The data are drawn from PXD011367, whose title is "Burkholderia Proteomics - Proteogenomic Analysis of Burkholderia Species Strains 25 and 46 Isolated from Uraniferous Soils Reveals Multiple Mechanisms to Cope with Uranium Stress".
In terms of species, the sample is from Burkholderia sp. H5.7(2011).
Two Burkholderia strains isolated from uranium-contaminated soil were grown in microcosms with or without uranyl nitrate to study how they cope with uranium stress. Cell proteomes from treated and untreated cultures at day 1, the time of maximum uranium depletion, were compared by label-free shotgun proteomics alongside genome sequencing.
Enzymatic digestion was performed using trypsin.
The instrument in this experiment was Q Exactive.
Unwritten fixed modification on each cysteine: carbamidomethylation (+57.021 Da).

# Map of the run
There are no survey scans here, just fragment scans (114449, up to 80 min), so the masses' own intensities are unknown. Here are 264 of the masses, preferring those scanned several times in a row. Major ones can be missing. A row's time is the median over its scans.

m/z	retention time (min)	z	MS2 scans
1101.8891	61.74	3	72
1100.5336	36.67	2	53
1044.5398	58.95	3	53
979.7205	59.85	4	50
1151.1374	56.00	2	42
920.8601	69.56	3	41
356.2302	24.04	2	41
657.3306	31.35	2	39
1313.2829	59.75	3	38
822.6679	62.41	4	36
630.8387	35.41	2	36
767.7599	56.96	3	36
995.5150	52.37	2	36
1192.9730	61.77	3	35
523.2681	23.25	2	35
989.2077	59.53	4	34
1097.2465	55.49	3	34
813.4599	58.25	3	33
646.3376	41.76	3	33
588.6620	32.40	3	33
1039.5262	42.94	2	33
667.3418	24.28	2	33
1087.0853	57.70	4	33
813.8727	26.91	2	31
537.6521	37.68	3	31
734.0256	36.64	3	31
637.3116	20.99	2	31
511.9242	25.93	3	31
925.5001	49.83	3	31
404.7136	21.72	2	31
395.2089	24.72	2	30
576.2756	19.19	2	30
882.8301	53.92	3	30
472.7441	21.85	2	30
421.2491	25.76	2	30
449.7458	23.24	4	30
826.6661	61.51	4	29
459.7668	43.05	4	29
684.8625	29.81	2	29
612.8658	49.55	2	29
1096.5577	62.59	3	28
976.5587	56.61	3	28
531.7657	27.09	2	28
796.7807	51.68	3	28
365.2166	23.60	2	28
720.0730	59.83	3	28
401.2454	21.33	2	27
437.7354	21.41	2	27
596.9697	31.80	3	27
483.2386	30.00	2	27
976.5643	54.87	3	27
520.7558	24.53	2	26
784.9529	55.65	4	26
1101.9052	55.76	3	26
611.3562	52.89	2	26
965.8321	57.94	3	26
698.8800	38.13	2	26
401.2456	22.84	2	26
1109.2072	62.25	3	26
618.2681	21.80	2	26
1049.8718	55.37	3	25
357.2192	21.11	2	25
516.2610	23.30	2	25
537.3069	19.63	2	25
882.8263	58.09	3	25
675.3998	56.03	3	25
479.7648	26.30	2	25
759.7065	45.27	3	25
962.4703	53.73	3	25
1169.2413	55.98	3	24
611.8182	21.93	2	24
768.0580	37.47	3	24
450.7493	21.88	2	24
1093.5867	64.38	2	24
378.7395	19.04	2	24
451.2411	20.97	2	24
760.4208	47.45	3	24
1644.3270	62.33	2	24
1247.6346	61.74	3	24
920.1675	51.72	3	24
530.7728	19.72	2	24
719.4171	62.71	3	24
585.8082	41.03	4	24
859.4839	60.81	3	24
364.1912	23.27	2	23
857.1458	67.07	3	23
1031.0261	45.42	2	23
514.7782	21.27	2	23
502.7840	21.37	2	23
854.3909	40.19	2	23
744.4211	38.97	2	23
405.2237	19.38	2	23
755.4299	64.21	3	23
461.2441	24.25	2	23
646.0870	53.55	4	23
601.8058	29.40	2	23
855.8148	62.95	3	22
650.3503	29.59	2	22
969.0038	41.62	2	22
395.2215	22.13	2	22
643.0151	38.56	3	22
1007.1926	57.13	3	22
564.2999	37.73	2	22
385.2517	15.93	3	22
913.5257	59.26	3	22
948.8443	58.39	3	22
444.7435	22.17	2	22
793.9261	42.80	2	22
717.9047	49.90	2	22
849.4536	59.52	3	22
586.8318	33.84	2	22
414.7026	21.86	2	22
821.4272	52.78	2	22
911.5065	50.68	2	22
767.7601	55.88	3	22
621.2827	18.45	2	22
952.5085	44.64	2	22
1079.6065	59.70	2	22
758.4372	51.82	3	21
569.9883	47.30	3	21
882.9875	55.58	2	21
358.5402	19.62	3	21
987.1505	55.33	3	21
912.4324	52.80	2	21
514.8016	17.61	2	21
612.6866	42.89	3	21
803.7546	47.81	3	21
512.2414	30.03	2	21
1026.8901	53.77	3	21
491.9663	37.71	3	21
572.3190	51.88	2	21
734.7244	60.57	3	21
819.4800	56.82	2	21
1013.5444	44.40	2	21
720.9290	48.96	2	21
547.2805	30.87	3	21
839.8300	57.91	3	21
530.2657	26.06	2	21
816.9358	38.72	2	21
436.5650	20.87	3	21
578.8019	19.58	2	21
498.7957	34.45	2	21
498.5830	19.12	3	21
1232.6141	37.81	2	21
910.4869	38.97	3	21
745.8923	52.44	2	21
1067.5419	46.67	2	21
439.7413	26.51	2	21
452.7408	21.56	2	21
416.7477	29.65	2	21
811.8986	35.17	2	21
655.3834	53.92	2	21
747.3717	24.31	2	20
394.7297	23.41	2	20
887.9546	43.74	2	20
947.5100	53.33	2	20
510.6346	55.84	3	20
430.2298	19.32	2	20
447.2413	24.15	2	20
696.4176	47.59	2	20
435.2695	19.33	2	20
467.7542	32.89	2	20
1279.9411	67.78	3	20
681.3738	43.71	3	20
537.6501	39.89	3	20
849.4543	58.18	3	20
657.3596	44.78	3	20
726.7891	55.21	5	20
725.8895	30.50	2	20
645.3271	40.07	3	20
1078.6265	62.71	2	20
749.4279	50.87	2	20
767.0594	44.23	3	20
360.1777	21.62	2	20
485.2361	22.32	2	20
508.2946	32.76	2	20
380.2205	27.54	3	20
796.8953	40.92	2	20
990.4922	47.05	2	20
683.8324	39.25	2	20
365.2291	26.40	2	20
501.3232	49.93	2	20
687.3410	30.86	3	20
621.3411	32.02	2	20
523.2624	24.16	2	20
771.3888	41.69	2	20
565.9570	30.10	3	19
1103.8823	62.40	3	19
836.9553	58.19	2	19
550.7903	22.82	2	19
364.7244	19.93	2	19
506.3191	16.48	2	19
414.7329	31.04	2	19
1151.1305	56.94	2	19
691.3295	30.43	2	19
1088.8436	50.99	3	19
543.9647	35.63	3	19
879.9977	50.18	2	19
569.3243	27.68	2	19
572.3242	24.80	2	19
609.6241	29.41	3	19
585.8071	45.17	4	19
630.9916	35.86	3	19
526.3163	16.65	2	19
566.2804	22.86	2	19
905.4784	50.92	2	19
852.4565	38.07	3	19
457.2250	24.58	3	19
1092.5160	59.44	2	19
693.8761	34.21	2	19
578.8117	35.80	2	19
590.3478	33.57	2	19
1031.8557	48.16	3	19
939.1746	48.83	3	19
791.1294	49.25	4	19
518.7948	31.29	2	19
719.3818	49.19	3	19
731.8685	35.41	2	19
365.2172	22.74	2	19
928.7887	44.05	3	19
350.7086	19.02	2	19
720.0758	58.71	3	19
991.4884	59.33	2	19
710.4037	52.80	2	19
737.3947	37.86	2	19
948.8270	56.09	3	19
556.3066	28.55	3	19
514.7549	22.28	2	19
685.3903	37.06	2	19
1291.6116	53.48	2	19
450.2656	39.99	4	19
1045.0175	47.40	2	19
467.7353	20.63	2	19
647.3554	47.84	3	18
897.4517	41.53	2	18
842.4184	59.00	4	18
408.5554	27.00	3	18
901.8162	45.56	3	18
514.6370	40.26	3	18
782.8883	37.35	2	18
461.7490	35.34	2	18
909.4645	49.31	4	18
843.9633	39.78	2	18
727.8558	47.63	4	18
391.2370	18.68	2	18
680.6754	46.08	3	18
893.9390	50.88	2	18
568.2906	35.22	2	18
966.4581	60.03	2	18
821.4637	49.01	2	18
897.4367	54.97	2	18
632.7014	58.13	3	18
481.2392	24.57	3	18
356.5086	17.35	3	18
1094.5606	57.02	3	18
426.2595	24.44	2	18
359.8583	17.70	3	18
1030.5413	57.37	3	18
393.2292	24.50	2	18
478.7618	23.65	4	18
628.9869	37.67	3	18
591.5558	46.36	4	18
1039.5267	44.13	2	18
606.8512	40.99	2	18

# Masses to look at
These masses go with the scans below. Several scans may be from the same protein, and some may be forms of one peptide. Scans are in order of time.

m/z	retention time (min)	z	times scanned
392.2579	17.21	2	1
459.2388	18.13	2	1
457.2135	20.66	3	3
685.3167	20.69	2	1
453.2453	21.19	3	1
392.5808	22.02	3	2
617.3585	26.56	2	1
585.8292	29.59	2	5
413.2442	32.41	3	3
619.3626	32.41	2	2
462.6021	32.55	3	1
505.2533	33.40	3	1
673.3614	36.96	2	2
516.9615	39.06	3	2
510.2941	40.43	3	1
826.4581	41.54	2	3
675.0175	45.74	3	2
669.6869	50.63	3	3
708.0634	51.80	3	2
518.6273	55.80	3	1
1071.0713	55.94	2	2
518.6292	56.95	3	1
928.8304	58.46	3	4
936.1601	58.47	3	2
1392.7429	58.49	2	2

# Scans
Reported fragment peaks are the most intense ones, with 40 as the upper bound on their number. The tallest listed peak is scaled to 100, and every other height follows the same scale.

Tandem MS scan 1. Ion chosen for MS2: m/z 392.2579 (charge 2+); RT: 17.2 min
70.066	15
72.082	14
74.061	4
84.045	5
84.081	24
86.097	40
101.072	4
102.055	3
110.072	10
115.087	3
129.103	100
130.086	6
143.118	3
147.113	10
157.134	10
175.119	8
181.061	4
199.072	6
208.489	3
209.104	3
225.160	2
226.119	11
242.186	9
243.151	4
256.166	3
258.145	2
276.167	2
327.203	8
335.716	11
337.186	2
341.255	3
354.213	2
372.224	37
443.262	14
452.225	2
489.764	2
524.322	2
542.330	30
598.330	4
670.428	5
Top candidate: LKVAPQK [70%]; else IKVAPQK [30%]
The sequence fits with Ile and with Leu.
Source protein: XRE family transcriptional regulator (WT26_12745, A0A1B4PSP2, Burkholderia cepacia)
Marked peaks for the first candidate:
70.066	15	imm P
72.082	14	imm V
74.061	4	none
84.045	5	imm Q-NH3
84.081	24	imm K-NH3
86.097	40	imm L/I
101.072	4	imm Q
102.055	3	none
110.072	10	none
115.087	3	none
129.103	100	y1-H2O
130.086	6	y1-NH3
143.118	3	none
147.113	10	y1
157.134	10	none
175.119	8	none
181.061	4	none
199.072	6	none
208.489	3	none
209.104	3	none
225.160	2	b2-NH3
226.119	11	PQ internal
242.186	9	b2
243.151	4	none
256.166	3	none
258.145	2	y2-NH3
276.167	2	none
327.203	8	y6-NH3^2+
335.716	11	y6^2+
337.186	2	none
341.255	3	b3
354.213	2	y3-H2O
372.224	37	y3
443.262	14	y4
452.225	2	none
489.764	2	none
524.322	2	none
542.330	30	y5
598.330	4	none
670.428	5	y6

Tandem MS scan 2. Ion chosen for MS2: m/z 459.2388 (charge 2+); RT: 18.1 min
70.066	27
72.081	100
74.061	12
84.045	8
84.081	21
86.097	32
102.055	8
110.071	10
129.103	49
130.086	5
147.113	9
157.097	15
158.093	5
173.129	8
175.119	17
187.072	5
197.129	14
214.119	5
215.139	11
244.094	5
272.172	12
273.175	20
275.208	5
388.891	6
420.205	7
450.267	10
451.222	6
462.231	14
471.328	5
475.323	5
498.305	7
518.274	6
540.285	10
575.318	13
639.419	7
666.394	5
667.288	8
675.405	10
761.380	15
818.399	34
Top candidate: VGGELSNNK [99%]
Source protein: Pyruvate kinase (BW685_10745, A0A103R2B9, Burkholderia ubonensis)
Marked peaks:
70.066	27	none
72.081	100	imm V
74.061	12	none
84.045	8	imm E-H2O
84.081	21	imm K-NH3
86.097	32	imm L/I
102.055	8	imm E
110.071	10	none
129.103	49	a2
130.086	5	y1-NH3
147.113	9	y1
157.097	15	b2
158.093	5	none
173.129	8	none
175.119	17	none
187.072	5	GE internal
197.129	14	none
214.119	5	b3
215.139	11	none
244.094	5	GGE internal
272.172	12	none
273.175	20	none
275.208	5	none
388.891	6	none
420.205	7	none
450.267	10	none
451.222	6	none
462.231	14	y4
471.328	5	none
475.323	5	none
498.305	7	none
518.274	6	none
540.285	10	none
575.318	13	y5
639.419	7	none
666.394	5	none
667.288	8	none
675.405	10	none
761.380	15	y7
818.399	34	y8

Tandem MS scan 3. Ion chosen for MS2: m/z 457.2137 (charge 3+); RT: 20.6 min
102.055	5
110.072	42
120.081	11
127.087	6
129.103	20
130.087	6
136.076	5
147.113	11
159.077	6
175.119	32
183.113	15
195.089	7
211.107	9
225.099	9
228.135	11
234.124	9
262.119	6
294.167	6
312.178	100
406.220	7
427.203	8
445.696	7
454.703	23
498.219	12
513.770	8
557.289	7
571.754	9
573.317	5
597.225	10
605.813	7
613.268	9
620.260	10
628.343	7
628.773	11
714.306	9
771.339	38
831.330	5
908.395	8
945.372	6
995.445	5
Top candidate: LNFSHGTADDHR [99%]
Source protein: Pyruvate kinase (BW685_10745, A0A103R2B9, Burkholderia ubonensis)
Marked peaks:
102.055	5	none
110.072	42	imm H
120.081	11	imm F
127.087	6	none
129.103	20	none
130.087	6	none
136.076	5	none
147.113	11	none
159.077	6	GT internal
175.119	32	y1
183.113	15	none
195.089	7	HG internal
211.107	9	b2-NH3
225.099	9	SH internal
228.135	11	b2
234.124	9	NF-CO internal
262.119	6	NF internal
294.167	6	y2-H2O
312.178	100	y2
406.220	7	none
427.203	8	y3
445.696	7	y8-H2O^2+
454.703	23	y8^2+
498.219	12	y9^2+
513.770	8	none
557.289	7	none
571.754	9	y10^2+
573.317	5	none
597.225	10	none
605.813	7	none
613.268	9	y5
620.260	10	y11-NH3^2+
628.343	7	none
628.773	11	y11^2+
714.306	9	none
771.339	38	y7
831.330	5	none
908.395	8	y8
945.372	6	none
995.445	5	none

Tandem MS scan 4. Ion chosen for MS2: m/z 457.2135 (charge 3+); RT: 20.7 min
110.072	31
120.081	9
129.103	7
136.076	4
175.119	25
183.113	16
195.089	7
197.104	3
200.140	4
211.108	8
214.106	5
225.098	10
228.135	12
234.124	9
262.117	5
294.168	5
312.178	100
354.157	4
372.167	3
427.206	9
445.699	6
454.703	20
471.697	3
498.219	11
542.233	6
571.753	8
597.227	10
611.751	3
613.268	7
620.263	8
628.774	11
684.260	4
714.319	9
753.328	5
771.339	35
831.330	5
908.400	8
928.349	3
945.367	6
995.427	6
Same precursor as scan 3 and at about the same time. The peaks in common include scan 3's y3, y5, y7, y8, y8^2+, y9^2+, y10^2+ and y11^2+.
Top candidate: LNFSHGTADDHR [99%]
Source protein: Pyruvate kinase (BW685_10745, A0A103R2B9, Burkholderia ubonensis)
Marked peaks:
110.072	31	imm H
120.081	9	imm F
129.103	7	none
136.076	4	none
175.119	25	y1
183.113	16	none
195.089	7	HG internal
197.104	3	SH-CO internal
200.140	4	a2
211.108	8	b2-NH3
214.106	5	y3^2+
225.098	10	SH internal
228.135	12	b2
234.124	9	NF-CO internal
262.117	5	NF internal
294.168	5	y2-H2O
312.178	100	y2
354.157	4	FSH-H2O internal
372.167	3	FSH internal
427.206	9	y3
445.699	6	y8-H2O^2+
454.703	20	y8^2+
471.697	3	none
498.219	11	y9^2+
542.233	6	y4
571.753	8	y10^2+
597.227	10	none
611.751	3	none
613.268	7	y5
620.263	8	y11-NH3^2+
628.774	11	y11^2+
684.260	4	none
714.319	9	y6
753.328	5	y7-H2O
771.339	35	y7
831.330	5	none
908.400	8	y8
928.349	3	none
945.367	6	none
995.427	6	y9

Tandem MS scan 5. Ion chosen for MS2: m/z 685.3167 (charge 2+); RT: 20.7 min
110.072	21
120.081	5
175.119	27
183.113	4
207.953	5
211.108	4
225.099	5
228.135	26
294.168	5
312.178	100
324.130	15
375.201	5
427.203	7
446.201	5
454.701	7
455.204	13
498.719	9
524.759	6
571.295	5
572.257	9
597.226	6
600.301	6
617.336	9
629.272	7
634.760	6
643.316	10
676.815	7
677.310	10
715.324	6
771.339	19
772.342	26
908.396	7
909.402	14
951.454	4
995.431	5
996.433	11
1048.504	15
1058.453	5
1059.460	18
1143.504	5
Same neutral mass as scan 4, in a different charge state and at about the same time. Shared peaks include scan 4's b2, y1, y2, y3, y7, y8, y8^2+ and y9.
Top candidate: LNFSHGTADDHR [99%]
Source protein: Pyruvate kinase (BW685_10745, A0A103R2B9, Burkholderia ubonensis)
Marked peaks:
110.072	21	imm H
120.081	5	imm F
175.119	27	y1
183.113	4	none
207.953	5	none
211.108	4	b2-NH3
225.099	5	SH internal
228.135	26	b2
294.168	5	y2-H2O
312.178	100	y2
324.130	15	none
375.201	5	b3
427.203	7	y3
446.201	5	none
454.701	7	y8^2+
455.204	13	none
498.719	9	none
524.759	6	none
571.295	5	none
572.257	9	none
597.226	6	none
600.301	6	none
617.336	9	none
629.272	7	none
634.760	6	none
643.316	10	none
676.815	7	none
677.310	10	none
715.324	6	none
771.339	19	y7
772.342	26	none
908.396	7	y8
909.402	14	none
951.454	4	none
995.431	5	y9
996.433	11	none
1048.504	15	none
1058.453	5	b10
1059.460	18	none
1143.504	5	none

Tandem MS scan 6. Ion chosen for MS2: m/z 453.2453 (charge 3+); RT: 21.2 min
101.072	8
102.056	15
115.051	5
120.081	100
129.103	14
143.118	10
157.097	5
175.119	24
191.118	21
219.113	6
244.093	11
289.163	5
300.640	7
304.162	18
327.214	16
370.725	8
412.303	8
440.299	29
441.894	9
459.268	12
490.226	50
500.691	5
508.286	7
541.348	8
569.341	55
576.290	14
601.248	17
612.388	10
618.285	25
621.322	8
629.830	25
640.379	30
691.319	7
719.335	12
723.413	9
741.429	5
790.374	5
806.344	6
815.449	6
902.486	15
Top candidate: VGGELSNNKGINR [99%]
Source protein: Pyruvate kinase (BW685_10745, A0A103R2B9, Burkholderia ubonensis)
Marked peaks:
101.072	8	none
102.056	15	imm E
115.051	5	none
120.081	100	none
129.103	14	a2
143.118	10	none
157.097	5	b2
175.119	24	y1
191.118	21	none
219.113	6	none
244.093	11	none
289.163	5	y2
300.640	7	none
304.162	18	none
327.214	16	none
370.725	8	none
412.303	8	none
440.299	29	none
441.894	9	none
459.268	12	y4
490.226	50	none
500.691	5	none
508.286	7	y9^2+
541.348	8	none
569.341	55	none
576.290	14	none
601.248	17	none
612.388	10	none
618.285	25	none
621.322	8	y12-NH3^2+
629.830	25	y12^2+
640.379	30	none
691.319	7	none
719.335	12	none
723.413	9	none
741.429	5	none
790.374	5	none
806.344	6	none
815.449	6	y7
902.486	15	y8
Apparently also in the isolation window: RAVIEATQGEER, 3+, precursor 453.57. Ions: y2 304.162, b3 327.214, b4 440.299, y4 490.226, b5 569.341, y5 618.285, b6 640.379, y6 719.335, b7 741.429, y7 790.374

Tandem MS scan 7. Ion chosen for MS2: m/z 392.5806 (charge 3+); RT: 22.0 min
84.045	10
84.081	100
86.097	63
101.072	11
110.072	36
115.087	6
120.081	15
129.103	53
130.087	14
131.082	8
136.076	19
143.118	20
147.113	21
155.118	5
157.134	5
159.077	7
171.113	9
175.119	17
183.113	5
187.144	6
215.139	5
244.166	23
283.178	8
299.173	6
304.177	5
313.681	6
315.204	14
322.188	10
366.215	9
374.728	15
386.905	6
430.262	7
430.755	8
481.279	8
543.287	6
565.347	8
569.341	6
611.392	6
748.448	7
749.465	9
Top candidate: KAVQAIHIAPK [99%]
Source protein: Replication initiation protein (CO711_20555, A0ABM6NY31, Burkholderia cepacia)
Marked peaks:
84.045	10	imm Q-NH3
84.081	100	imm K-NH3
86.097	63	imm L/I
101.072	11	imm Q
110.072	36	imm H
115.087	6	none
120.081	15	none
129.103	53	y1-H2O
130.087	14	y1-NH3
131.082	8	none
136.076	19	none
143.118	20	AV-CO internal
147.113	21	y1
155.118	5	none
157.134	5	none
159.077	7	none
171.113	9	AV internal
175.119	17	none
183.113	5	b2-NH3
187.144	6	none
215.139	5	none
244.166	23	y2
283.178	8	y5^2+
299.173	6	AVQ internal
304.177	5	none
313.681	6	none
315.204	14	y3
322.188	10	AIH internal
366.215	9	b7-NH3^2+
374.728	15	b7^2+
386.905	6	precursor-NH3^3+
430.262	7	none
430.755	8	y8-NH3^2+
481.279	8	b5-NH3
543.287	6	none
565.347	8	y5
569.341	6	none
611.392	6	b6
748.448	7	b7
749.465	9	y7

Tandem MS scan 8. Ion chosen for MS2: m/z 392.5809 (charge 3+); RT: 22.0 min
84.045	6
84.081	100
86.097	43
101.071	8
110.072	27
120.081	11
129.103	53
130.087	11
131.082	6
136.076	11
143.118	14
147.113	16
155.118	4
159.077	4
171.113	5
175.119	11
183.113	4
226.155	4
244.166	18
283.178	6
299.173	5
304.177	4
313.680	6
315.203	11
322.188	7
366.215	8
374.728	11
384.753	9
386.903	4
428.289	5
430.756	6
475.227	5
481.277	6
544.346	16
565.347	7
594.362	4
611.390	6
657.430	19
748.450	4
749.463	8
The same precursor as scan 7 and at about the same time. The peaks in common include scan 7's b7, b7^2+, y1, y2, y3, y5, y5^2+ and y7.
Top candidate: KAVQAIHIAPK [99%]
Source protein: Replication initiation protein (CO711_20555, A0ABM6NY31, Burkholderia cepacia)
Marked peaks:
84.045	6	imm Q-NH3
84.081	100	imm K-NH3
86.097	43	imm L/I
101.071	8	imm Q
110.072	27	imm H
120.081	11	none
129.103	53	y1-H2O
130.087	11	y1-NH3
131.082	6	none
136.076	11	none
143.118	14	AV-CO internal
147.113	16	y1
155.118	4	none
159.077	4	none
171.113	5	AV internal
175.119	11	none
183.113	4	b2-NH3
226.155	4	y2-H2O
244.166	18	y2
283.178	6	y5^2+
299.173	5	AVQ internal
304.177	4	none
313.680	6	none
315.203	11	y3
322.188	7	AIH internal
366.215	8	b7-NH3^2+
374.728	11	b7^2+
384.753	9	none
386.903	4	precursor-NH3^3+
428.289	5	y4
430.756	6	y8-NH3^2+
475.227	5	none
481.277	6	b5-NH3
544.346	16	none
565.347	7	y5
594.362	4	b6-NH3
611.390	6	b6
657.430	19	none
748.450	4	b7
749.463	8	y7

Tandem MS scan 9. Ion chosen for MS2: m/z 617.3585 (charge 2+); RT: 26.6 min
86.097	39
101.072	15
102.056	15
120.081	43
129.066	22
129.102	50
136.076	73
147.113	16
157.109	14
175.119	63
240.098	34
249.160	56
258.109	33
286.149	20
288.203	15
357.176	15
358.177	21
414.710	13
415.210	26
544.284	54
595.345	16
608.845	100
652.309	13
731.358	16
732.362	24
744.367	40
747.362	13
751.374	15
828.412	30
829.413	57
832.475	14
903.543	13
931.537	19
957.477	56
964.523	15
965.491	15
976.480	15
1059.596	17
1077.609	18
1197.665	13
Top candidate: RLITQYGVQR [99%]
Source protein: Replication initiation protein (CO711_20555, A0ABM6NY31, Burkholderia cepacia)
Marked peaks:
86.097	39	imm L/I
101.072	15	imm Q
102.056	15	none
120.081	43	none
129.066	22	none
129.102	50	none
136.076	73	imm Y
147.113	16	none
157.109	14	y1-H2O
175.119	63	y1
240.098	34	none
249.160	56	none
258.109	33	none
286.149	20	y2-NH3
288.203	15	none
357.176	15	none
358.177	21	none
414.710	13	none
415.210	26	none
544.284	54	none
595.345	16	none
608.845	100	precursor-NH3^2+
652.309	13	none
731.358	16	none
732.362	24	none
744.367	40	none
747.362	13	none
751.374	15	none
828.412	30	none
829.413	57	none
832.475	14	b7
903.543	13	a8
931.537	19	b8
957.477	56	none
964.523	15	y8
965.491	15	none
976.480	15	none
1059.596	17	b9
1077.609	18	y9
1197.665	13	none

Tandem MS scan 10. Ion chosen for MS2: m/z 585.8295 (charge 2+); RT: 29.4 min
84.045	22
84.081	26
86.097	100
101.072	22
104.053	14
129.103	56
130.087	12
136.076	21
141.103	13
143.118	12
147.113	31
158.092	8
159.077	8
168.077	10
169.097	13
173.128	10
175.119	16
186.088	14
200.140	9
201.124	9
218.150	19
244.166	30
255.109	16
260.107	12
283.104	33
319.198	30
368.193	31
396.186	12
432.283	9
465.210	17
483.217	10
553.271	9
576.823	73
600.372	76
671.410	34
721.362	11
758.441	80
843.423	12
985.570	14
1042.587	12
Top candidate: QGGGLSAPALTAK [99%]
Source protein: Pyruvate kinase (BW685_10745, A0A103R2B9, Burkholderia ubonensis)
Marked peaks:
84.045	22	imm Q-NH3
84.081	26	imm K-NH3
86.097	100	imm L/I
101.072	22	a1
104.053	14	none
129.103	56	y1-H2O
130.087	12	y1-NH3
136.076	21	none
141.103	13	AP-CO internal
143.118	12	none
147.113	31	y1
158.092	8	a2
159.077	8	SA internal
168.077	10	b2-H2O
169.097	13	AP internal
173.128	10	none
175.119	16	none
186.088	14	b2
200.140	9	y2-H2O
201.124	9	y2-NH3
218.150	19	y2
244.166	30	none
255.109	16	none
260.107	12	none
283.104	33	b4-NH3
319.198	30	y3
368.193	31	none
396.186	12	b5-NH3
432.283	9	y4
465.210	17	none
483.217	10	b6-NH3
553.271	9	b7-H2O
576.823	73	precursor-H2O^2+
600.372	76	y6
671.410	34	y7
721.362	11	b9-H2O
758.441	80	y8
843.423	12	none
985.570	14	y11
1042.587	12	y12

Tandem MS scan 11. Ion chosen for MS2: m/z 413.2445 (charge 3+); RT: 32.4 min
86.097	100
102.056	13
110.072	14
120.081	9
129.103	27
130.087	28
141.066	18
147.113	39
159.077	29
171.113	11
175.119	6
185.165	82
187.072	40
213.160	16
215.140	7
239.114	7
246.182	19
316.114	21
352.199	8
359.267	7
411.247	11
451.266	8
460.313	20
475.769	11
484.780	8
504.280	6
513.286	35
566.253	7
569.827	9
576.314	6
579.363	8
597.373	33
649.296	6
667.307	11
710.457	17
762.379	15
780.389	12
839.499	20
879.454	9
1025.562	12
Top candidate: not identified

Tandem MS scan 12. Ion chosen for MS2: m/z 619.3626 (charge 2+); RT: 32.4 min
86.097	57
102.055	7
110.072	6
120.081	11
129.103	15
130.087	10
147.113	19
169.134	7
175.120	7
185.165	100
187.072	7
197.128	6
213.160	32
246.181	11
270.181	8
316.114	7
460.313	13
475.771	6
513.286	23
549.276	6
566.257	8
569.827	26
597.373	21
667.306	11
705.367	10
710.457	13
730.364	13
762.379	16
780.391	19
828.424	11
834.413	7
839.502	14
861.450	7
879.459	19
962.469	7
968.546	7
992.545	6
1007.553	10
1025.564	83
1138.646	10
Top candidate: unidentified

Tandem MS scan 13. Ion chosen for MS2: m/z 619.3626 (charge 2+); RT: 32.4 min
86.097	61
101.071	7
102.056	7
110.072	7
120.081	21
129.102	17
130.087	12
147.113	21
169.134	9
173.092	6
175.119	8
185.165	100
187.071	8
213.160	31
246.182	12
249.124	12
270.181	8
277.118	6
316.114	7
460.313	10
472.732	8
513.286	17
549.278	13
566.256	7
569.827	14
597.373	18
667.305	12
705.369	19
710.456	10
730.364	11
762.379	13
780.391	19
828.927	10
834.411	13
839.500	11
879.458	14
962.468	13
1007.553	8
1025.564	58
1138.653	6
Top candidate: no reliable match

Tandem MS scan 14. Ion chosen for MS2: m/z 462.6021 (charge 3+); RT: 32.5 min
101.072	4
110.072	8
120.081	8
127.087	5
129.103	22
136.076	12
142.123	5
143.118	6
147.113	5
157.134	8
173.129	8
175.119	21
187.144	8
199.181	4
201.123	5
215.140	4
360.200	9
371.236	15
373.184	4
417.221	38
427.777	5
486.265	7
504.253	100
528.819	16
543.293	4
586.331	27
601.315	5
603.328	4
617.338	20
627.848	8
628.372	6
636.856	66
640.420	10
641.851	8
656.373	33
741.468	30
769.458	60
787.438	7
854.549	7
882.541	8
Top candidate: LTDRIGLLSGGQR [99%]
Source protein: ABC transporter ATP-binding protein (VL15_17075, A0A0J5WUW8, Burkholderia cepacia)
Marked peaks:
101.072	4	imm Q
110.072	8	none
120.081	8	none
127.087	5	none
129.103	22	none
136.076	12	none
142.123	5	none
143.118	6	none
147.113	5	none
157.134	8	none
173.129	8	LS-CO internal
175.119	21	y1
187.144	8	a2
199.181	4	none
201.123	5	LS internal
215.140	4	b2
360.200	9	y3
371.236	15	none
373.184	4	TDR internal
417.221	38	y4
427.777	5	none
486.265	7	b4
504.253	100	y5
528.819	16	y10^2+
543.293	4	none
586.331	27	y11^2+
601.315	5	none
603.328	4	none
617.338	20	y6
627.848	8	y12-H2O^2+
628.372	6	none
636.856	66	y12^2+
640.420	10	none
641.851	8	none
656.373	33	b6
741.468	30	none
769.458	60	b7
787.438	7	y8
854.549	7	a8
882.541	8	b8

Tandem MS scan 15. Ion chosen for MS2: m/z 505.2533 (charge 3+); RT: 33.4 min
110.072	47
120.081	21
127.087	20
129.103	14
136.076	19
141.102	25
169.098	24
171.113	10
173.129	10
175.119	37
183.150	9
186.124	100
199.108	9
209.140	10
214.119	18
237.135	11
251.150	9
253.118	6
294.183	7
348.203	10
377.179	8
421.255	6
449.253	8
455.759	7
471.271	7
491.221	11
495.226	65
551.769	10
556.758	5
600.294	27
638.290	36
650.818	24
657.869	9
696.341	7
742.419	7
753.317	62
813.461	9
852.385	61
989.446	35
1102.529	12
Top candidate: NVTPLHVDFNSDR [99%]
Source protein: Pyruvate kinase (BW685_10745, A0A103R2B9, Burkholderia ubonensis)
Marked peaks:
110.072	47	imm H
120.081	21	imm F
127.087	20	none
129.103	14	none
136.076	19	none
141.102	25	none
169.098	24	none
171.113	10	TP-CO internal
173.129	10	none
175.119	37	y1
183.150	9	none
186.124	100	a2
199.108	9	TP internal
209.140	10	HV-CO internal
214.119	18	b2
237.135	11	HV internal
251.150	9	LH internal
253.118	6	none
294.183	7	none
348.203	10	PLH internal
377.179	8	y3
421.255	6	none
449.253	8	TPLH internal
455.759	7	none
471.271	7	none
491.221	11	y4
495.226	65	y8^2+
551.769	10	y9^2+
556.758	5	none
600.294	27	y10^2+
638.290	36	y5
650.818	24	y11^2+
657.869	9	none
696.341	7	none
742.419	7	none
753.317	62	y6
813.461	9	none
852.385	61	y7
989.446	35	y8
1102.529	12	y9

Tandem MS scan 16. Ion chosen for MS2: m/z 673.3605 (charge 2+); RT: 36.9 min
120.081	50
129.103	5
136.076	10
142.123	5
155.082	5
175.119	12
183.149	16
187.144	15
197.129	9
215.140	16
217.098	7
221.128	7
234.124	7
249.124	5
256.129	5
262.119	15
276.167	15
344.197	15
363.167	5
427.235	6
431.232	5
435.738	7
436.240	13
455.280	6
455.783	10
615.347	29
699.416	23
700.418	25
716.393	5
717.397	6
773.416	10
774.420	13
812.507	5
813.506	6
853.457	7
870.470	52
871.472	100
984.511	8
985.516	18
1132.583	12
Top candidate: LTFNPGTPIETR [99%]
Source protein: ABC transporter ATP-binding protein (VL15_17075, A0A0J5WUW8, Burkholderia cepacia)
Marked peaks:
120.081	50	imm F
129.103	5	none
136.076	10	none
142.123	5	none
155.082	5	PG internal
175.119	12	y1
183.149	16	none
187.144	15	a2
197.129	9	b2-H2O
215.140	16	b2
217.098	7	none
221.128	7	TF-CO internal
234.124	7	FN-CO internal
249.124	5	TF internal
256.129	5	PGT internal
262.119	15	FN internal
276.167	15	y2
344.197	15	b3-H2O
363.167	5	TFN internal
427.235	6	none
431.232	5	none
435.738	7	y8^2+
436.240	13	none
455.280	6	none
455.783	10	none
615.347	29	y5
699.416	23	none
700.418	25	none
716.393	5	y6
717.397	6	none
773.416	10	y7
774.420	13	none
812.507	5	none
813.506	6	none
853.457	7	none
870.470	52	y8
871.472	100	none
984.511	8	y9
985.516	18	none
1132.583	12	none

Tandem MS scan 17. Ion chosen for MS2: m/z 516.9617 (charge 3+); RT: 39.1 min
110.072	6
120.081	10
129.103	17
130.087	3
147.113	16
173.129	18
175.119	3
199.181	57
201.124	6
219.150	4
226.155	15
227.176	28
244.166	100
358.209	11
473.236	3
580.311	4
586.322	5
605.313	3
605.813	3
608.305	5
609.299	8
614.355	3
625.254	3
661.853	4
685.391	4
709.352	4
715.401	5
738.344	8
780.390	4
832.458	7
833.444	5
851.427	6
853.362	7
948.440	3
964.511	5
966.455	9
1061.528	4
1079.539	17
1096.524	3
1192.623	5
Top candidate: ILLLDEHTAALDPK [99%]
Source protein: ABC transporter ATP-binding protein (VL15_17075, A0A0J5WUW8, Burkholderia cepacia)
Marked peaks:
110.072	6	imm H
120.081	10	none
129.103	17	y1-H2O
130.087	3	y1-NH3
147.113	16	y1
173.129	18	none
175.119	3	none
199.181	57	a2
201.124	6	none
219.150	4	none
226.155	15	y2-H2O
227.176	28	b2
244.166	100	y2
358.209	11	none
473.236	3	none
580.311	4	none
586.322	5	none
605.313	3	y11^2+
605.813	3	y11^2+ isotope
608.305	5	none
609.299	8	none
614.355	3	y6
625.254	3	none
661.853	4	y12^2+
685.391	4	none
709.352	4	none
715.401	5	y7
738.344	8	none
780.390	4	none
832.458	7	none
833.444	5	none
851.427	6	none
853.362	7	none
948.440	3	none
964.511	5	none
966.455	9	none
1061.528	4	none
1079.539	17	none
1096.524	3	y10
1192.623	5	none
Apparently also in the isolation window: SLFVIDPNK, 2+, precursor 516.79. Ions: b2 201.124, y3 358.209, y4 473.236, y5 586.322, y6 685.391, y7 832.458

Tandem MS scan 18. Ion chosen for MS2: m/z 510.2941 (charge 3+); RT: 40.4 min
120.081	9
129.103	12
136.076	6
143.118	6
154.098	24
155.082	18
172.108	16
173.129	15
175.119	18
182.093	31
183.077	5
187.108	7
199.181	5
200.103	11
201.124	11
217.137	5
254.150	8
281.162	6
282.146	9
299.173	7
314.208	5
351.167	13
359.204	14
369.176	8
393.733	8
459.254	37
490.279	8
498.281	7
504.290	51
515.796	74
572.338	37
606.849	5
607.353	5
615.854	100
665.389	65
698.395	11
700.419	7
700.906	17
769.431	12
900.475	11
Top candidate: QAVSLLMASLRPSR [99%]
Source protein: ABC transporter ATP-binding protein (VL15_17075, A0A0J5WUW8, Burkholderia cepacia)
Marked peaks:
120.081	9	none
129.103	12	none
136.076	6	none
143.118	6	none
154.098	24	none
155.082	18	none
172.108	16	a2
173.129	15	SL-CO internal
175.119	18	y1
182.093	31	b2-H2O
183.077	5	b2-NH3
187.108	7	VS internal
199.181	5	none
200.103	11	b2
201.124	11	SL internal
217.137	5	none
254.150	8	none
281.162	6	b3-H2O
282.146	9	b3-NH3
299.173	7	b3
314.208	5	SLL internal
351.167	13	none
359.204	14	y3
369.176	8	b4-NH3
393.733	8	y7^2+
459.254	37	y8^2+
490.279	8	none
498.281	7	y4-NH3
504.290	51	precursor-H2O^3+
515.796	74	y9^2+
572.338	37	y10^2+
606.849	5	y11-H2O^2+
607.353	5	y11-H2O^2+ isotope
615.854	100	y11^2+
665.389	65	y12^2+
698.395	11	y6-NH3
700.419	7	none
700.906	17	y13^2+
769.431	12	y7-NH3
900.475	11	y8-NH3

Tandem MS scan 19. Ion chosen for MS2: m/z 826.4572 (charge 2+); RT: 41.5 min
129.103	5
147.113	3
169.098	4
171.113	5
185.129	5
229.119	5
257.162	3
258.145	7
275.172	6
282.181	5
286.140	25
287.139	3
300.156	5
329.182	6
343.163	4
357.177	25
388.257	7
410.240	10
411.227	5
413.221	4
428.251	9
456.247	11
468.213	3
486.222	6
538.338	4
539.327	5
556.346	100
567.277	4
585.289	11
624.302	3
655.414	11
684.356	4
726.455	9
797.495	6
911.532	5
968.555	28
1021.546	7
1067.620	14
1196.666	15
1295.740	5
Top candidate: GDLAVEVGNAAVPALQK [99%]
Source protein: Pyruvate kinase (BW685_10745, A0A103R2B9, Burkholderia ubonensis)
Marked peaks:
129.103	5	y1-H2O
147.113	3	y1
169.098	4	PA internal
171.113	5	AV internal
185.129	5	LA internal
229.119	5	DL internal
257.162	3	y2-H2O
258.145	7	a3
275.172	6	y2
282.181	5	PAL internal
286.140	25	b3
287.139	3	none
300.156	5	DLA internal
329.182	6	a4
343.163	4	none
357.177	25	b4
388.257	7	y3
410.240	10	PALQ internal
411.227	5	none
413.221	4	none
428.251	9	a5
456.247	11	b5
468.213	3	none
486.222	6	none
538.338	4	none
539.327	5	none
556.346	100	y5
567.277	4	b6-H2O
585.289	11	b6
624.302	3	none
655.414	11	y6
684.356	4	b7
726.455	9	y7
797.495	6	y8
911.532	5	y9
968.555	28	y10
1021.546	7	none
1067.620	14	y11
1196.666	15	y12
1295.740	5	y13

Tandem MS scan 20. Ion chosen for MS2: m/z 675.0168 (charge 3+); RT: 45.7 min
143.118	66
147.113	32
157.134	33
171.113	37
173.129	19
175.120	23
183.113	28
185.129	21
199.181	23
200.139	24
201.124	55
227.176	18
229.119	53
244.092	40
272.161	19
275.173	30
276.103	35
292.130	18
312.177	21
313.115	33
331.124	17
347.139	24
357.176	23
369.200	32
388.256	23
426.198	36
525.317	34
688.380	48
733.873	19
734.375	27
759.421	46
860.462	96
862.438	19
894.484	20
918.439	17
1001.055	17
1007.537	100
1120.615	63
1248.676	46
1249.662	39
Top candidate: IDQSIAM[Oxidation]GALFTAYHLGAK [99%]
Source protein: Pyruvate kinase (BW685_10745, A0A103R2B9, Burkholderia ubonensis)
Marked peaks:
143.118	66	LG-CO internal
147.113	32	y1
157.134	33	IA-CO internal
171.113	37	LG internal
173.129	19	none
175.120	23	none
183.113	28	none
185.129	21	IA internal
199.181	23	none
200.139	24	y2-H2O
201.124	55	a2
227.176	18	none
229.119	53	b2
244.092	40	DQ internal
272.161	19	SIA internal
275.173	30	y3
276.103	35	AM[Oxidation]G internal
292.130	18	none
312.177	21	none
313.115	33	DQS-H2O internal
331.124	17	DQS internal
347.139	24	AM[Oxidation]GA internal
357.176	23	b3
369.200	32	none
388.256	23	y4
426.198	36	b4-H2O
525.317	34	y5
688.380	48	y6
733.873	19	y14^2+
734.375	27	y14^2+ isotope
759.421	46	y7
860.462	96	y8
862.438	19	none
894.484	20	none
918.439	17	none
1001.055	17	none
1007.537	100	y9
1120.615	63	y10
1248.676	46	y12
1249.662	39	none

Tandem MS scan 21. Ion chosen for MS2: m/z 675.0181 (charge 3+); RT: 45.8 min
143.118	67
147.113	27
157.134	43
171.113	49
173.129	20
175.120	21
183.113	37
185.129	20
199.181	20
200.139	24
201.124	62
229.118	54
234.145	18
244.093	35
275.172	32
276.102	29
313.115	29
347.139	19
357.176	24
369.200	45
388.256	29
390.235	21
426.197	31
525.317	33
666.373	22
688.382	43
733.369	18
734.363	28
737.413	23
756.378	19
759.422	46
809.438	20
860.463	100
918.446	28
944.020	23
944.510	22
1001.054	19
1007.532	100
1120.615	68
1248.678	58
The same precursor as scan 20 and at about the same time. Recurring here: that scan's y4, y5, y6, y7, y8, y9, y10 and y12.
Top candidate: IDQSIAM[Oxidation]GALFTAYHLGAK [99%]
Source protein: Pyruvate kinase (BW685_10745, A0A103R2B9, Burkholderia ubonensis)
Marked peaks:
143.118	67	LG-CO internal
147.113	27	y1
157.134	43	IA-CO internal
171.113	49	LG internal
173.129	20	none
175.120	21	none
183.113	37	none
185.129	20	IA internal
199.181	20	none
200.139	24	y2-H2O
201.124	62	a2
229.118	54	b2
234.145	18	none
244.093	35	DQ internal
275.172	32	y3
276.102	29	AM[Oxidation]G internal
313.115	29	none
347.139	19	AM[Oxidation]GA internal
357.176	24	b3
369.200	45	none
388.256	29	y4
390.235	21	none
426.197	31	b4-H2O
525.317	33	y5
666.373	22	none
688.382	43	y6
733.369	18	none
734.363	28	none
737.413	23	none
756.378	19	none
759.422	46	y7
809.438	20	none
860.463	100	y8
918.446	28	none
944.020	23	none
944.510	22	none
1001.054	19	none
1007.532	100	y9
1120.615	68	y10
1248.678	58	y12

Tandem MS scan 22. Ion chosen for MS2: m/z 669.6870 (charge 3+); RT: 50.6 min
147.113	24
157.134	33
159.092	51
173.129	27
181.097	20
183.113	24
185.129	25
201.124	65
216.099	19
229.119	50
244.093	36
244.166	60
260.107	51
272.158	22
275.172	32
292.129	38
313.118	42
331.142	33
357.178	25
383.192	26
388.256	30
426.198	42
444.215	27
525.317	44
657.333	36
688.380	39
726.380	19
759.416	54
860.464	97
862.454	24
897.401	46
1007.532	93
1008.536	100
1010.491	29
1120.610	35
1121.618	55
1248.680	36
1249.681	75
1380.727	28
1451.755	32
Relative to scan 20, this peptide measures about 15.99 Da lighter. Recurring here: that scan's y4, y5, y6, y7, y8, y9, y10 and y12.
Top candidate: IDQSIAMGALFTAYHLGAK [99%]
Source protein: Pyruvate kinase (BW685_10745, A0A103R2B9, Burkholderia ubonensis)
Marked peaks:
147.113	24	y1
157.134	33	IA-CO internal
159.092	51	none
173.129	27	none
181.097	20	none
183.113	24	none
185.129	25	IA internal
201.124	65	a2
216.099	19	QS internal
229.119	50	b2
244.093	36	DQ internal
244.166	60	none
260.107	51	AMG internal
272.158	22	none
275.172	32	y3
292.129	38	none
313.118	42	none
331.142	33	AMGA internal
357.178	25	b3
383.192	26	none
388.256	30	y4
426.198	42	b4-H2O
444.215	27	none
525.317	44	y5
657.333	36	none
688.380	39	y6
726.380	19	none
759.416	54	y7
860.464	97	y8
862.454	24	none
897.401	46	none
1007.532	93	y9
1008.536	100	y9 isotope
1010.491	29	none
1120.610	35	y10
1121.618	55	none
1248.680	36	y12
1249.681	75	none
1380.727	28	none
1451.755	32	none

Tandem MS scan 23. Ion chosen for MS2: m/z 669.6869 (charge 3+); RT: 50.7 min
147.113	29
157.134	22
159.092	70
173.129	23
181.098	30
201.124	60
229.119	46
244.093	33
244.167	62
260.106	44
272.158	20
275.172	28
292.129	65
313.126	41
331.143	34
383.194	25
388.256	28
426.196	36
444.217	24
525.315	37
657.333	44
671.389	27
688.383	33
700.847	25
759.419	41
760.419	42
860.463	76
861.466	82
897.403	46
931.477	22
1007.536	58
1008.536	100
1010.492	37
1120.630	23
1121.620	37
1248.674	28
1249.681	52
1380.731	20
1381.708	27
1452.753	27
The same precursor as scan 22 and at about the same time. The peaks in common include that scan's y4, y5, y6, y7, y8, y9, y10 and y12.
Top candidate: IDQSIAMGALFTAYHLGAK [99%]
Source protein: Pyruvate kinase (BW685_10745, A0A103R2B9, Burkholderia ubonensis)
Marked peaks:
147.113	29	y1
157.134	22	none
159.092	70	none
173.129	23	none
181.098	30	none
201.124	60	a2
229.119	46	b2
244.093	33	none
244.167	62	none
260.106	44	AMG internal
272.158	20	none
275.172	28	y3
292.129	65	none
313.126	41	none
331.143	34	AMGA internal
383.194	25	none
388.256	28	y4
426.196	36	b4-H2O
444.217	24	b4
525.315	37	y5
657.333	44	none
671.389	27	none
688.383	33	y6
700.847	25	none
759.419	41	y7
760.419	42	none
860.463	76	y8
861.466	82	y8 isotope
897.403	46	none
931.477	22	none
1007.536	58	y9
1008.536	100	none
1010.492	37	none
1120.630	23	y10
1121.620	37	none
1248.674	28	y12
1249.681	52	none
1380.731	20	none
1381.708	27	none
1452.753	27	none

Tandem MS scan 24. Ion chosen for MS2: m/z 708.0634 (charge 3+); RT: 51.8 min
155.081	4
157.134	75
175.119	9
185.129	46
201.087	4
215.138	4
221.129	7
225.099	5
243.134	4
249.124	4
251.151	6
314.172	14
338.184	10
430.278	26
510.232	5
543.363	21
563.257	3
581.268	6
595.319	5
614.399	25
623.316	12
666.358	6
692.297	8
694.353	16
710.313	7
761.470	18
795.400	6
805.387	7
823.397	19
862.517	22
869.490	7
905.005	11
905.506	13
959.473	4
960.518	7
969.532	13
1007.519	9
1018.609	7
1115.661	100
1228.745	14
Top candidate: ALEAGDISHLPGVTFALGVVR [99%]
Source protein: XRE family transcriptional regulator (WT26_12745, A0A1B4PSP2, Burkholderia cepacia)
Marked peaks:
155.081	4	PG internal
157.134	75	a2
175.119	9	y1
185.129	46	b2
201.087	4	EA internal
215.138	4	LE-CO internal
221.129	7	TF-CO internal
225.099	5	SH internal
243.134	4	LE internal
249.124	4	TF internal
251.151	6	HL internal
314.172	14	b3
338.184	10	ISH internal
430.278	26	y4
510.232	5	none
543.363	21	y5
563.257	3	none
581.268	6	none
595.319	5	none
614.399	25	y6
623.316	12	none
666.358	6	none
692.297	8	none
694.353	16	none
710.313	7	none
761.470	18	y7
795.400	6	none
805.387	7	none
823.397	19	none
862.517	22	y8
869.490	7	y17^2+
905.005	11	y18^2+
905.506	13	y18^2+ isotope
959.473	4	none
960.518	7	y19-H2O^2+
969.532	13	y19^2+
1007.519	9	b10
1018.609	7	y10
1115.661	100	y11
1228.745	14	y12

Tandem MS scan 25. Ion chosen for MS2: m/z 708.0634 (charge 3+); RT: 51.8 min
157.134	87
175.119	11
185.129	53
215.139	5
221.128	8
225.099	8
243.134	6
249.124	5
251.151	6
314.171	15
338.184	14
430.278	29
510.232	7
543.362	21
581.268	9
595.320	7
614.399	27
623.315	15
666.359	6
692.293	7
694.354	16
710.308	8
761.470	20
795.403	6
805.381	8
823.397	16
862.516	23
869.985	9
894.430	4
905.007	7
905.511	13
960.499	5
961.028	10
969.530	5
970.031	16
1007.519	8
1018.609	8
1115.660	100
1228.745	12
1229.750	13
The same precursor as scan 24 and at about the same time. Recurring here: scan 24's y6, y7, y8, y10, y11, y12, y18^2+ and y19^2+.
Top candidate: ALEAGDISHLPGVTFALGVVR [99%]
Source protein: XRE family transcriptional regulator (WT26_12745, A0A1B4PSP2, Burkholderia cepacia)
Marked peaks:
157.134	87	a2
175.119	11	y1
185.129	53	b2
215.139	5	LE-CO internal
221.128	8	TF-CO internal
225.099	8	SH internal
243.134	6	LE internal
249.124	5	TF internal
251.151	6	HL internal
314.171	15	b3
338.184	14	ISH internal
430.278	29	y4
510.232	7	none
543.362	21	y5
581.268	9	none
595.320	7	none
614.399	27	y6
623.315	15	none
666.359	6	none
692.293	7	none
694.354	16	none
710.308	8	none
761.470	20	y7
795.403	6	none
805.381	8	none
823.397	16	none
862.516	23	y8
869.985	9	none
894.430	4	b9
905.007	7	y18^2+
905.511	13	y18^2+ isotope
960.499	5	none
961.028	10	none
969.530	5	y19^2+
970.031	16	none
1007.519	8	b10
1018.609	8	y10
1115.660	100	y11
1228.745	12	y12
1229.750	13	y12 isotope

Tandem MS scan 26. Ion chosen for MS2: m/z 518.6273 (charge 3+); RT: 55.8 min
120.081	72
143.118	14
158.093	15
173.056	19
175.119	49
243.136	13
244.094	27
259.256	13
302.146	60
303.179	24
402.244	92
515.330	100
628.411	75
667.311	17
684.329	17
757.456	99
Top candidate: DGALQQAIELIVQR [99%]
Source protein: Pyruvate kinase (BW685_10745, A0A103R2B9, Burkholderia ubonensis)
Marked peaks:
120.081	72	none
143.118	14	none
158.093	15	y1-NH3
173.056	19	b2
175.119	49	y1
243.136	13	IE internal
244.094	27	b3
259.256	13	none
302.146	60	none
303.179	24	y2
402.244	92	y3
515.330	100	y4
628.411	75	y5
667.311	17	b7-NH3
684.329	17	b7
757.456	99	y6

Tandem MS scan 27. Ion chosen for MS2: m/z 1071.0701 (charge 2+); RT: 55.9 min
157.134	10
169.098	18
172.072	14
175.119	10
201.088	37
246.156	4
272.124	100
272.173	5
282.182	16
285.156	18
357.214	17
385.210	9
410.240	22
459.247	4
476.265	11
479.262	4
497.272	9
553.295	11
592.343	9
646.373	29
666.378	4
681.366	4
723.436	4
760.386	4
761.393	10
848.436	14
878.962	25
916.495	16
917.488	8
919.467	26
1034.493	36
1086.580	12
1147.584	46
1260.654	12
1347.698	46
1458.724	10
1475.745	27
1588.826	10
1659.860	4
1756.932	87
Top candidate: AEAIPALQSILDASDGIMVAR [99%]
Source protein: Pyruvate kinase (BW685_10745, A0A103R2B9, Burkholderia ubonensis)
Marked peaks:
157.134	10	none
169.098	18	PA internal
172.072	14	none
175.119	10	y1
201.088	37	b2
246.156	4	y2
272.124	100	b3
272.173	5	none
282.182	16	AIP internal
285.156	18	none
357.214	17	a4
385.210	9	b4
410.240	22	PALQ internal
459.247	4	y4-NH3
476.265	11	y4
479.262	4	none
497.272	9	PALQS internal
553.295	11	b6
592.343	9	none
646.373	29	y6
666.378	4	b7
681.366	4	none
723.436	4	none
760.386	4	none
761.393	10	y7
848.436	14	y8
878.962	25	y17^2+
916.495	16	none
917.488	8	none
919.467	26	y9
1034.493	36	y10
1086.580	12	none
1147.584	46	y11
1260.654	12	y12
1347.698	46	y13
1458.724	10	y14-NH3
1475.745	27	y14
1588.826	10	y15
1659.860	4	y16
1756.932	87	y17

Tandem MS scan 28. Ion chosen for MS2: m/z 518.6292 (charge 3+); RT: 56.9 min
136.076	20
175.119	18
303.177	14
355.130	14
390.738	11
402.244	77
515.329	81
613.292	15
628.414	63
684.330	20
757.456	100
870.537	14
Same precursor as scan 26. The peaks in common include scan 26's b7, y1, y2, y3, y4, y5 and y6.
Top candidate: DGALQQAIELIVQR [99%]
Source protein: Pyruvate kinase (BW685_10745, A0A103R2B9, Burkholderia ubonensis)
Marked peaks:
136.076	20	none
175.119	18	y1
303.177	14	y2
355.130	14	none
390.738	11	none
402.244	77	y3
515.329	81	y4
613.292	15	b6
628.414	63	y5
684.330	20	b7
757.456	100	y6
870.537	14	y7

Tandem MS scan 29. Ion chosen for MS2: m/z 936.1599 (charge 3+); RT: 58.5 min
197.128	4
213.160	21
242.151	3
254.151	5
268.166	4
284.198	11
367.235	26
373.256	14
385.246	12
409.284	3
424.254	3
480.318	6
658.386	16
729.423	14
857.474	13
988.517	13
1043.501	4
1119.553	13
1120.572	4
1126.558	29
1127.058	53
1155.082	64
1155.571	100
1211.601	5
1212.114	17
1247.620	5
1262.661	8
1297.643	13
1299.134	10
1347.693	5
Top candidate: IVATIGPASSSPETLLQMMQAGLDVVR with a sodium ion in place of a proton (+21.982 Da) (unlocalised) [40%]
Source protein: a variant or close relative of Pyruvate kinase (BW685_10745, A0A103R2B9, Burkholderia ubonensis), if the peptide is right
Marked peaks:
197.128	4	none
213.160	21	b2
242.151	3	LQ internal
254.151	5	none
268.166	4	IGP internal
284.198	11	b3
367.235	26	b4-H2O
373.256	14	y3
385.246	12	b4
409.284	3	none
424.254	3	none
480.318	6	b5-H2O
658.386	16	y6
729.423	14	y7
857.474	13	y8
988.517	13	y9
1043.501	4	none
1119.553	13	y10
1120.572	4	none
1126.558	29	y21^2+
1127.058	53	y21^2+ isotope
1155.082	64	y22^2+
1155.571	100	none
1211.601	5	y23^2+
1212.114	17	none
1247.620	5	y11
1262.661	8	none
1297.643	13	y25^2+
1299.134	10	none
1347.693	5	none

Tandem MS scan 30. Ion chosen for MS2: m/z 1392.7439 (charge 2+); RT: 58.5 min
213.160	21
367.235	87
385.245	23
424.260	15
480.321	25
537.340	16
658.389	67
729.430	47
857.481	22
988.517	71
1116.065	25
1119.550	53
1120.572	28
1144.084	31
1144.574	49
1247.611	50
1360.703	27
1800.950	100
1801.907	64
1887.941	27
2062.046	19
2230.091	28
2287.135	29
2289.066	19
Top candidate: IVATIGPASSSPETLLQMMQAGLDVVR [99%]
Source protein: a variant or close relative of Pyruvate kinase (BW685_10745, A0A103R2B9, Burkholderia ubonensis)
Marked peaks:
213.160	21	b2
367.235	87	b4-H2O
385.245	23	b4
424.260	15	none
480.321	25	b5-H2O
537.340	16	b6-H2O
658.389	67	y6
729.430	47	y7
857.481	22	y8
988.517	71	y9
1116.065	25	none
1119.550	53	y10
1120.572	28	none
1144.084	31	y22^2+
1144.574	49	none
1247.611	50	y11
1360.703	27	y12
1800.950	100	y16
1801.907	64	none
1887.941	27	y17
2062.046	19	y19
2230.091	28	y21
2287.135	29	y22
2289.066	19	none

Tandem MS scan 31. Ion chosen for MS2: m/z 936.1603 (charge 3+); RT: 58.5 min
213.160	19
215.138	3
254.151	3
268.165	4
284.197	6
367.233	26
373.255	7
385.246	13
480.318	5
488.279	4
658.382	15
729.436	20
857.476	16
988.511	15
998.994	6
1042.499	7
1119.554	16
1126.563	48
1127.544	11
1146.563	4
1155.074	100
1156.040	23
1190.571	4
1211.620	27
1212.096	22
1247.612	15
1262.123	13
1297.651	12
Relative to scan 30, this peptide measures about 21.99 Da heavier. Recurring here: that scan's b2, b4, y6, y7, y8, y9, y10 and y11. Moved by the same mass, divided by the ion's charge: scan 30's y22^2+ to 1155.074.
Top candidate: IVATIGPASSSPETLLQMMQAGLDVVR with a sodium ion in place of a proton (+21.982 Da) (unlocalised) [90%]
Source protein: a variant or close relative of Pyruvate kinase (BW685_10745, A0A103R2B9, Burkholderia ubonensis)
Marked peaks:
213.160	19	b2
215.138	3	TI internal
254.151	3	none
268.165	4	IGP internal
284.197	6	b3
367.233	26	b4-H2O
373.255	7	y3
385.246	13	b4
480.318	5	b5-H2O
488.279	4	y4
658.382	15	y6
729.436	20	y7
857.476	16	y8
988.511	15	y9
998.994	6	y18^2+
1042.499	7	y19^2+
1119.554	16	y10
1126.563	48	y21^2+
1127.544	11	none
1146.563	4	y22-NH3^2+
1155.074	100	y22^2+
1156.040	23	none
1190.571	4	none
1211.620	27	y23^2+
1212.096	22	none
1247.612	15	y11
1262.123	13	y24^2+
1297.651	12	y25^2+

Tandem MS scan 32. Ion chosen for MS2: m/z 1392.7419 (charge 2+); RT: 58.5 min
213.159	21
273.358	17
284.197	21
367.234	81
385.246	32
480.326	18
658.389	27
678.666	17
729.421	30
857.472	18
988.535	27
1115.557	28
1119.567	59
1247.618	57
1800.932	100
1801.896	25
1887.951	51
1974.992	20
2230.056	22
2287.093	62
Same precursor as scan 30 and at about the same time. Recurring here: scan 30's y6, y7, y8, y9, y10, y11, y16 and y17.
Top candidate: IVATIGPASSSPETLLQMMQAGLDVVR [99%]
Source protein: a variant or close relative of Pyruvate kinase (BW685_10745, A0A103R2B9, Burkholderia ubonensis)
Marked peaks:
213.159	21	b2
273.358	17	none
284.197	21	b3
367.234	81	b4-H2O
385.246	32	b4
480.326	18	none
658.389	27	y6
678.666	17	none
729.421	30	y7
857.472	18	y8
988.535	27	y9
1115.557	28	y21^2+
1119.567	59	y10
1247.618	57	y11
1800.932	100	y16
1801.896	25	none
1887.951	51	y17
1974.992	20	y18
2230.056	22	none
2287.093	62	none

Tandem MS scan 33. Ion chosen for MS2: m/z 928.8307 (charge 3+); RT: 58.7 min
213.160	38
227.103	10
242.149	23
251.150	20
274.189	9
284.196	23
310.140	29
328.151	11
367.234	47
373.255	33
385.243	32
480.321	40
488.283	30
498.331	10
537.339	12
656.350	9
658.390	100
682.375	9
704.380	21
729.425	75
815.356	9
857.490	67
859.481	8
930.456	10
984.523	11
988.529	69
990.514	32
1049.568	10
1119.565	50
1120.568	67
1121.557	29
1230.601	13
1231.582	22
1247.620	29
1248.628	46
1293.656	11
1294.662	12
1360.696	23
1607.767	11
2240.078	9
Same neutral mass as scan 32, in a different charge state and at about the same time. Shared peaks include that scan's b3, b4, y6, y7, y8, y9, y10 and y11.
Top candidate: IVATIGPASSSPETLLQMMQAGLDVVR [99%]
Source protein: a variant or close relative of Pyruvate kinase (BW685_10745, A0A103R2B9, Burkholderia ubonensis)
Marked peaks:
213.160	38	b2
227.103	10	PE internal
242.149	23	LQ internal
251.150	20	none
274.189	9	y2
284.196	23	b3
310.140	29	PET-H2O internal
328.151	11	PET internal
367.234	47	b4-H2O
373.255	33	y3
385.243	32	b4
480.321	40	b5-H2O
488.283	30	y4
498.331	10	b5
537.339	12	b6-H2O
656.350	9	none
658.390	100	y6
682.375	9	PETLLQ internal
704.380	21	none
729.425	75	y7
815.356	9	none
857.490	67	y8
859.481	8	none
930.456	10	none
984.523	11	b11
988.529	69	y9
990.514	32	none
1049.568	10	none
1119.565	50	y10
1120.568	67	y10 isotope
1121.557	29	none
1230.601	13	y11-NH3
1231.582	22	none
1247.620	29	y11
1248.628	46	none
1293.656	11	b14-H2O
1294.662	12	b14-H2O isotope
1360.696	23	y12
1607.767	11	none
2240.078	9	none

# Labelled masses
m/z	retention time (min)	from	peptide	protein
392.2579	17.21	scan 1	LKVAPQK (I or L uncertain)	XRE family transcriptional regulator (A0A1B4PSP2)
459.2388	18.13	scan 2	VGGELSNNK	Pyruvate kinase (A0A103R2B9)
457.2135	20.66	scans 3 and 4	LNFSHGTADDHR	Pyruvate kinase (A0A103R2B9)
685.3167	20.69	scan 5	LNFSHGTADDHR	Pyruvate kinase (A0A103R2B9)
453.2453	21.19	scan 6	VGGELSNNKGINR	Pyruvate kinase (A0A103R2B9)
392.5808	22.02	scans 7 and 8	KAVQAIHIAPK	Replication initiation protein (A0ABM6NY31)
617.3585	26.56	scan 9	RLITQYGVQR	Replication initiation protein (A0ABM6NY31)
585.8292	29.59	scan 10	QGGGLSAPALTAK	Pyruvate kinase (A0A103R2B9)
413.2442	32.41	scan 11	unknown	-
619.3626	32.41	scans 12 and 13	unknown	-
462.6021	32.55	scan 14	LTDRIGLLSGGQR	ABC transporter ATP-binding protein (A0A0J5WUW8)
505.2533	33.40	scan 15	NVTPLHVDFNSDR	Pyruvate kinase (A0A103R2B9)
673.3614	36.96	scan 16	LTFNPGTPIETR	ABC transporter ATP-binding protein (A0A0J5WUW8)
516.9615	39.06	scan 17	ILLLDEHTAALDPK	ABC transporter ATP-binding protein (A0A0J5WUW8)
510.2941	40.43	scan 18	QAVSLLMASLRPSR	ABC transporter ATP-binding protein (A0A0J5WUW8)
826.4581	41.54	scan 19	GDLAVEVGNAAVPALQK	Pyruvate kinase (A0A103R2B9)
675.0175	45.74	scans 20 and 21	IDQSIAM[Oxidation]GALFTAYHLGAK	Pyruvate kinase (A0A103R2B9)
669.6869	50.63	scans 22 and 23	IDQSIAMGALFTAYHLGAK	Pyruvate kinase (A0A103R2B9)
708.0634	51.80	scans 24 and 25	ALEAGDISHLPGVTFALGVVR	XRE family transcriptional regulator (A0A1B4PSP2)
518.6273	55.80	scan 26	DGALQQAIELIVQR	Pyruvate kinase (A0A103R2B9)
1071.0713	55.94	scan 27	AEAIPALQSILDASDGIMVAR	Pyruvate kinase (A0A103R2B9)
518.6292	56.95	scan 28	DGALQQAIELIVQR	Pyruvate kinase (A0A103R2B9)
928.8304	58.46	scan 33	IVATIGPASSSPETLLQMMQAGLDVVR	a variant or close relative of Pyruvate kinase (A0A103R2B9)
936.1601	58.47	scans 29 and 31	IVATIGPASSSPETLLQMMQAGLDVVR and a sodium ion in place of a proton (+21.982 Da), position not fixed by the fragments	a variant or close relative of Pyruvate kinase (A0A103R2B9)
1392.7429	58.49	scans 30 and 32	IVATIGPASSSPETLLQMMQAGLDVVR	a variant or close relative of Pyruvate kinase (A0A103R2B9)

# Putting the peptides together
- Scans 1, 24 and 25: 2 peptides of XRE family transcriptional regulator (WT26_12745, A0A1B4PSP2, Burkholderia cepacia). These scans cover residues 50-56 and 59-79 of its 345 residues.
- Scans 2, 3, 4, 5, 6, 10, 15, 19, 20, 21, 22, 23, 26, 27, 28, 30, 31, 32 and 33: 10 peptides of Pyruvate kinase (BW685_10745, A0A103R2B9, Burkholderia ubonensis) or of its close relatives. Scan 29 may belong here too.
- Scans 7, 8 and 9: 2 peptides of Replication initiation protein (CO711_20555, A0ABM6NY31, Burkholderia cepacia). These scans cover residues 28-38 and 283-292 of its 438 residues.
- Scans 14, 16, 17 and 18: 4 peptides of ABC transporter ATP-binding protein (VL15_17075, A0A0J5WUW8, Burkholderia cepacia). These scans cover residues 9-20 and 142-182 of its 264 residues.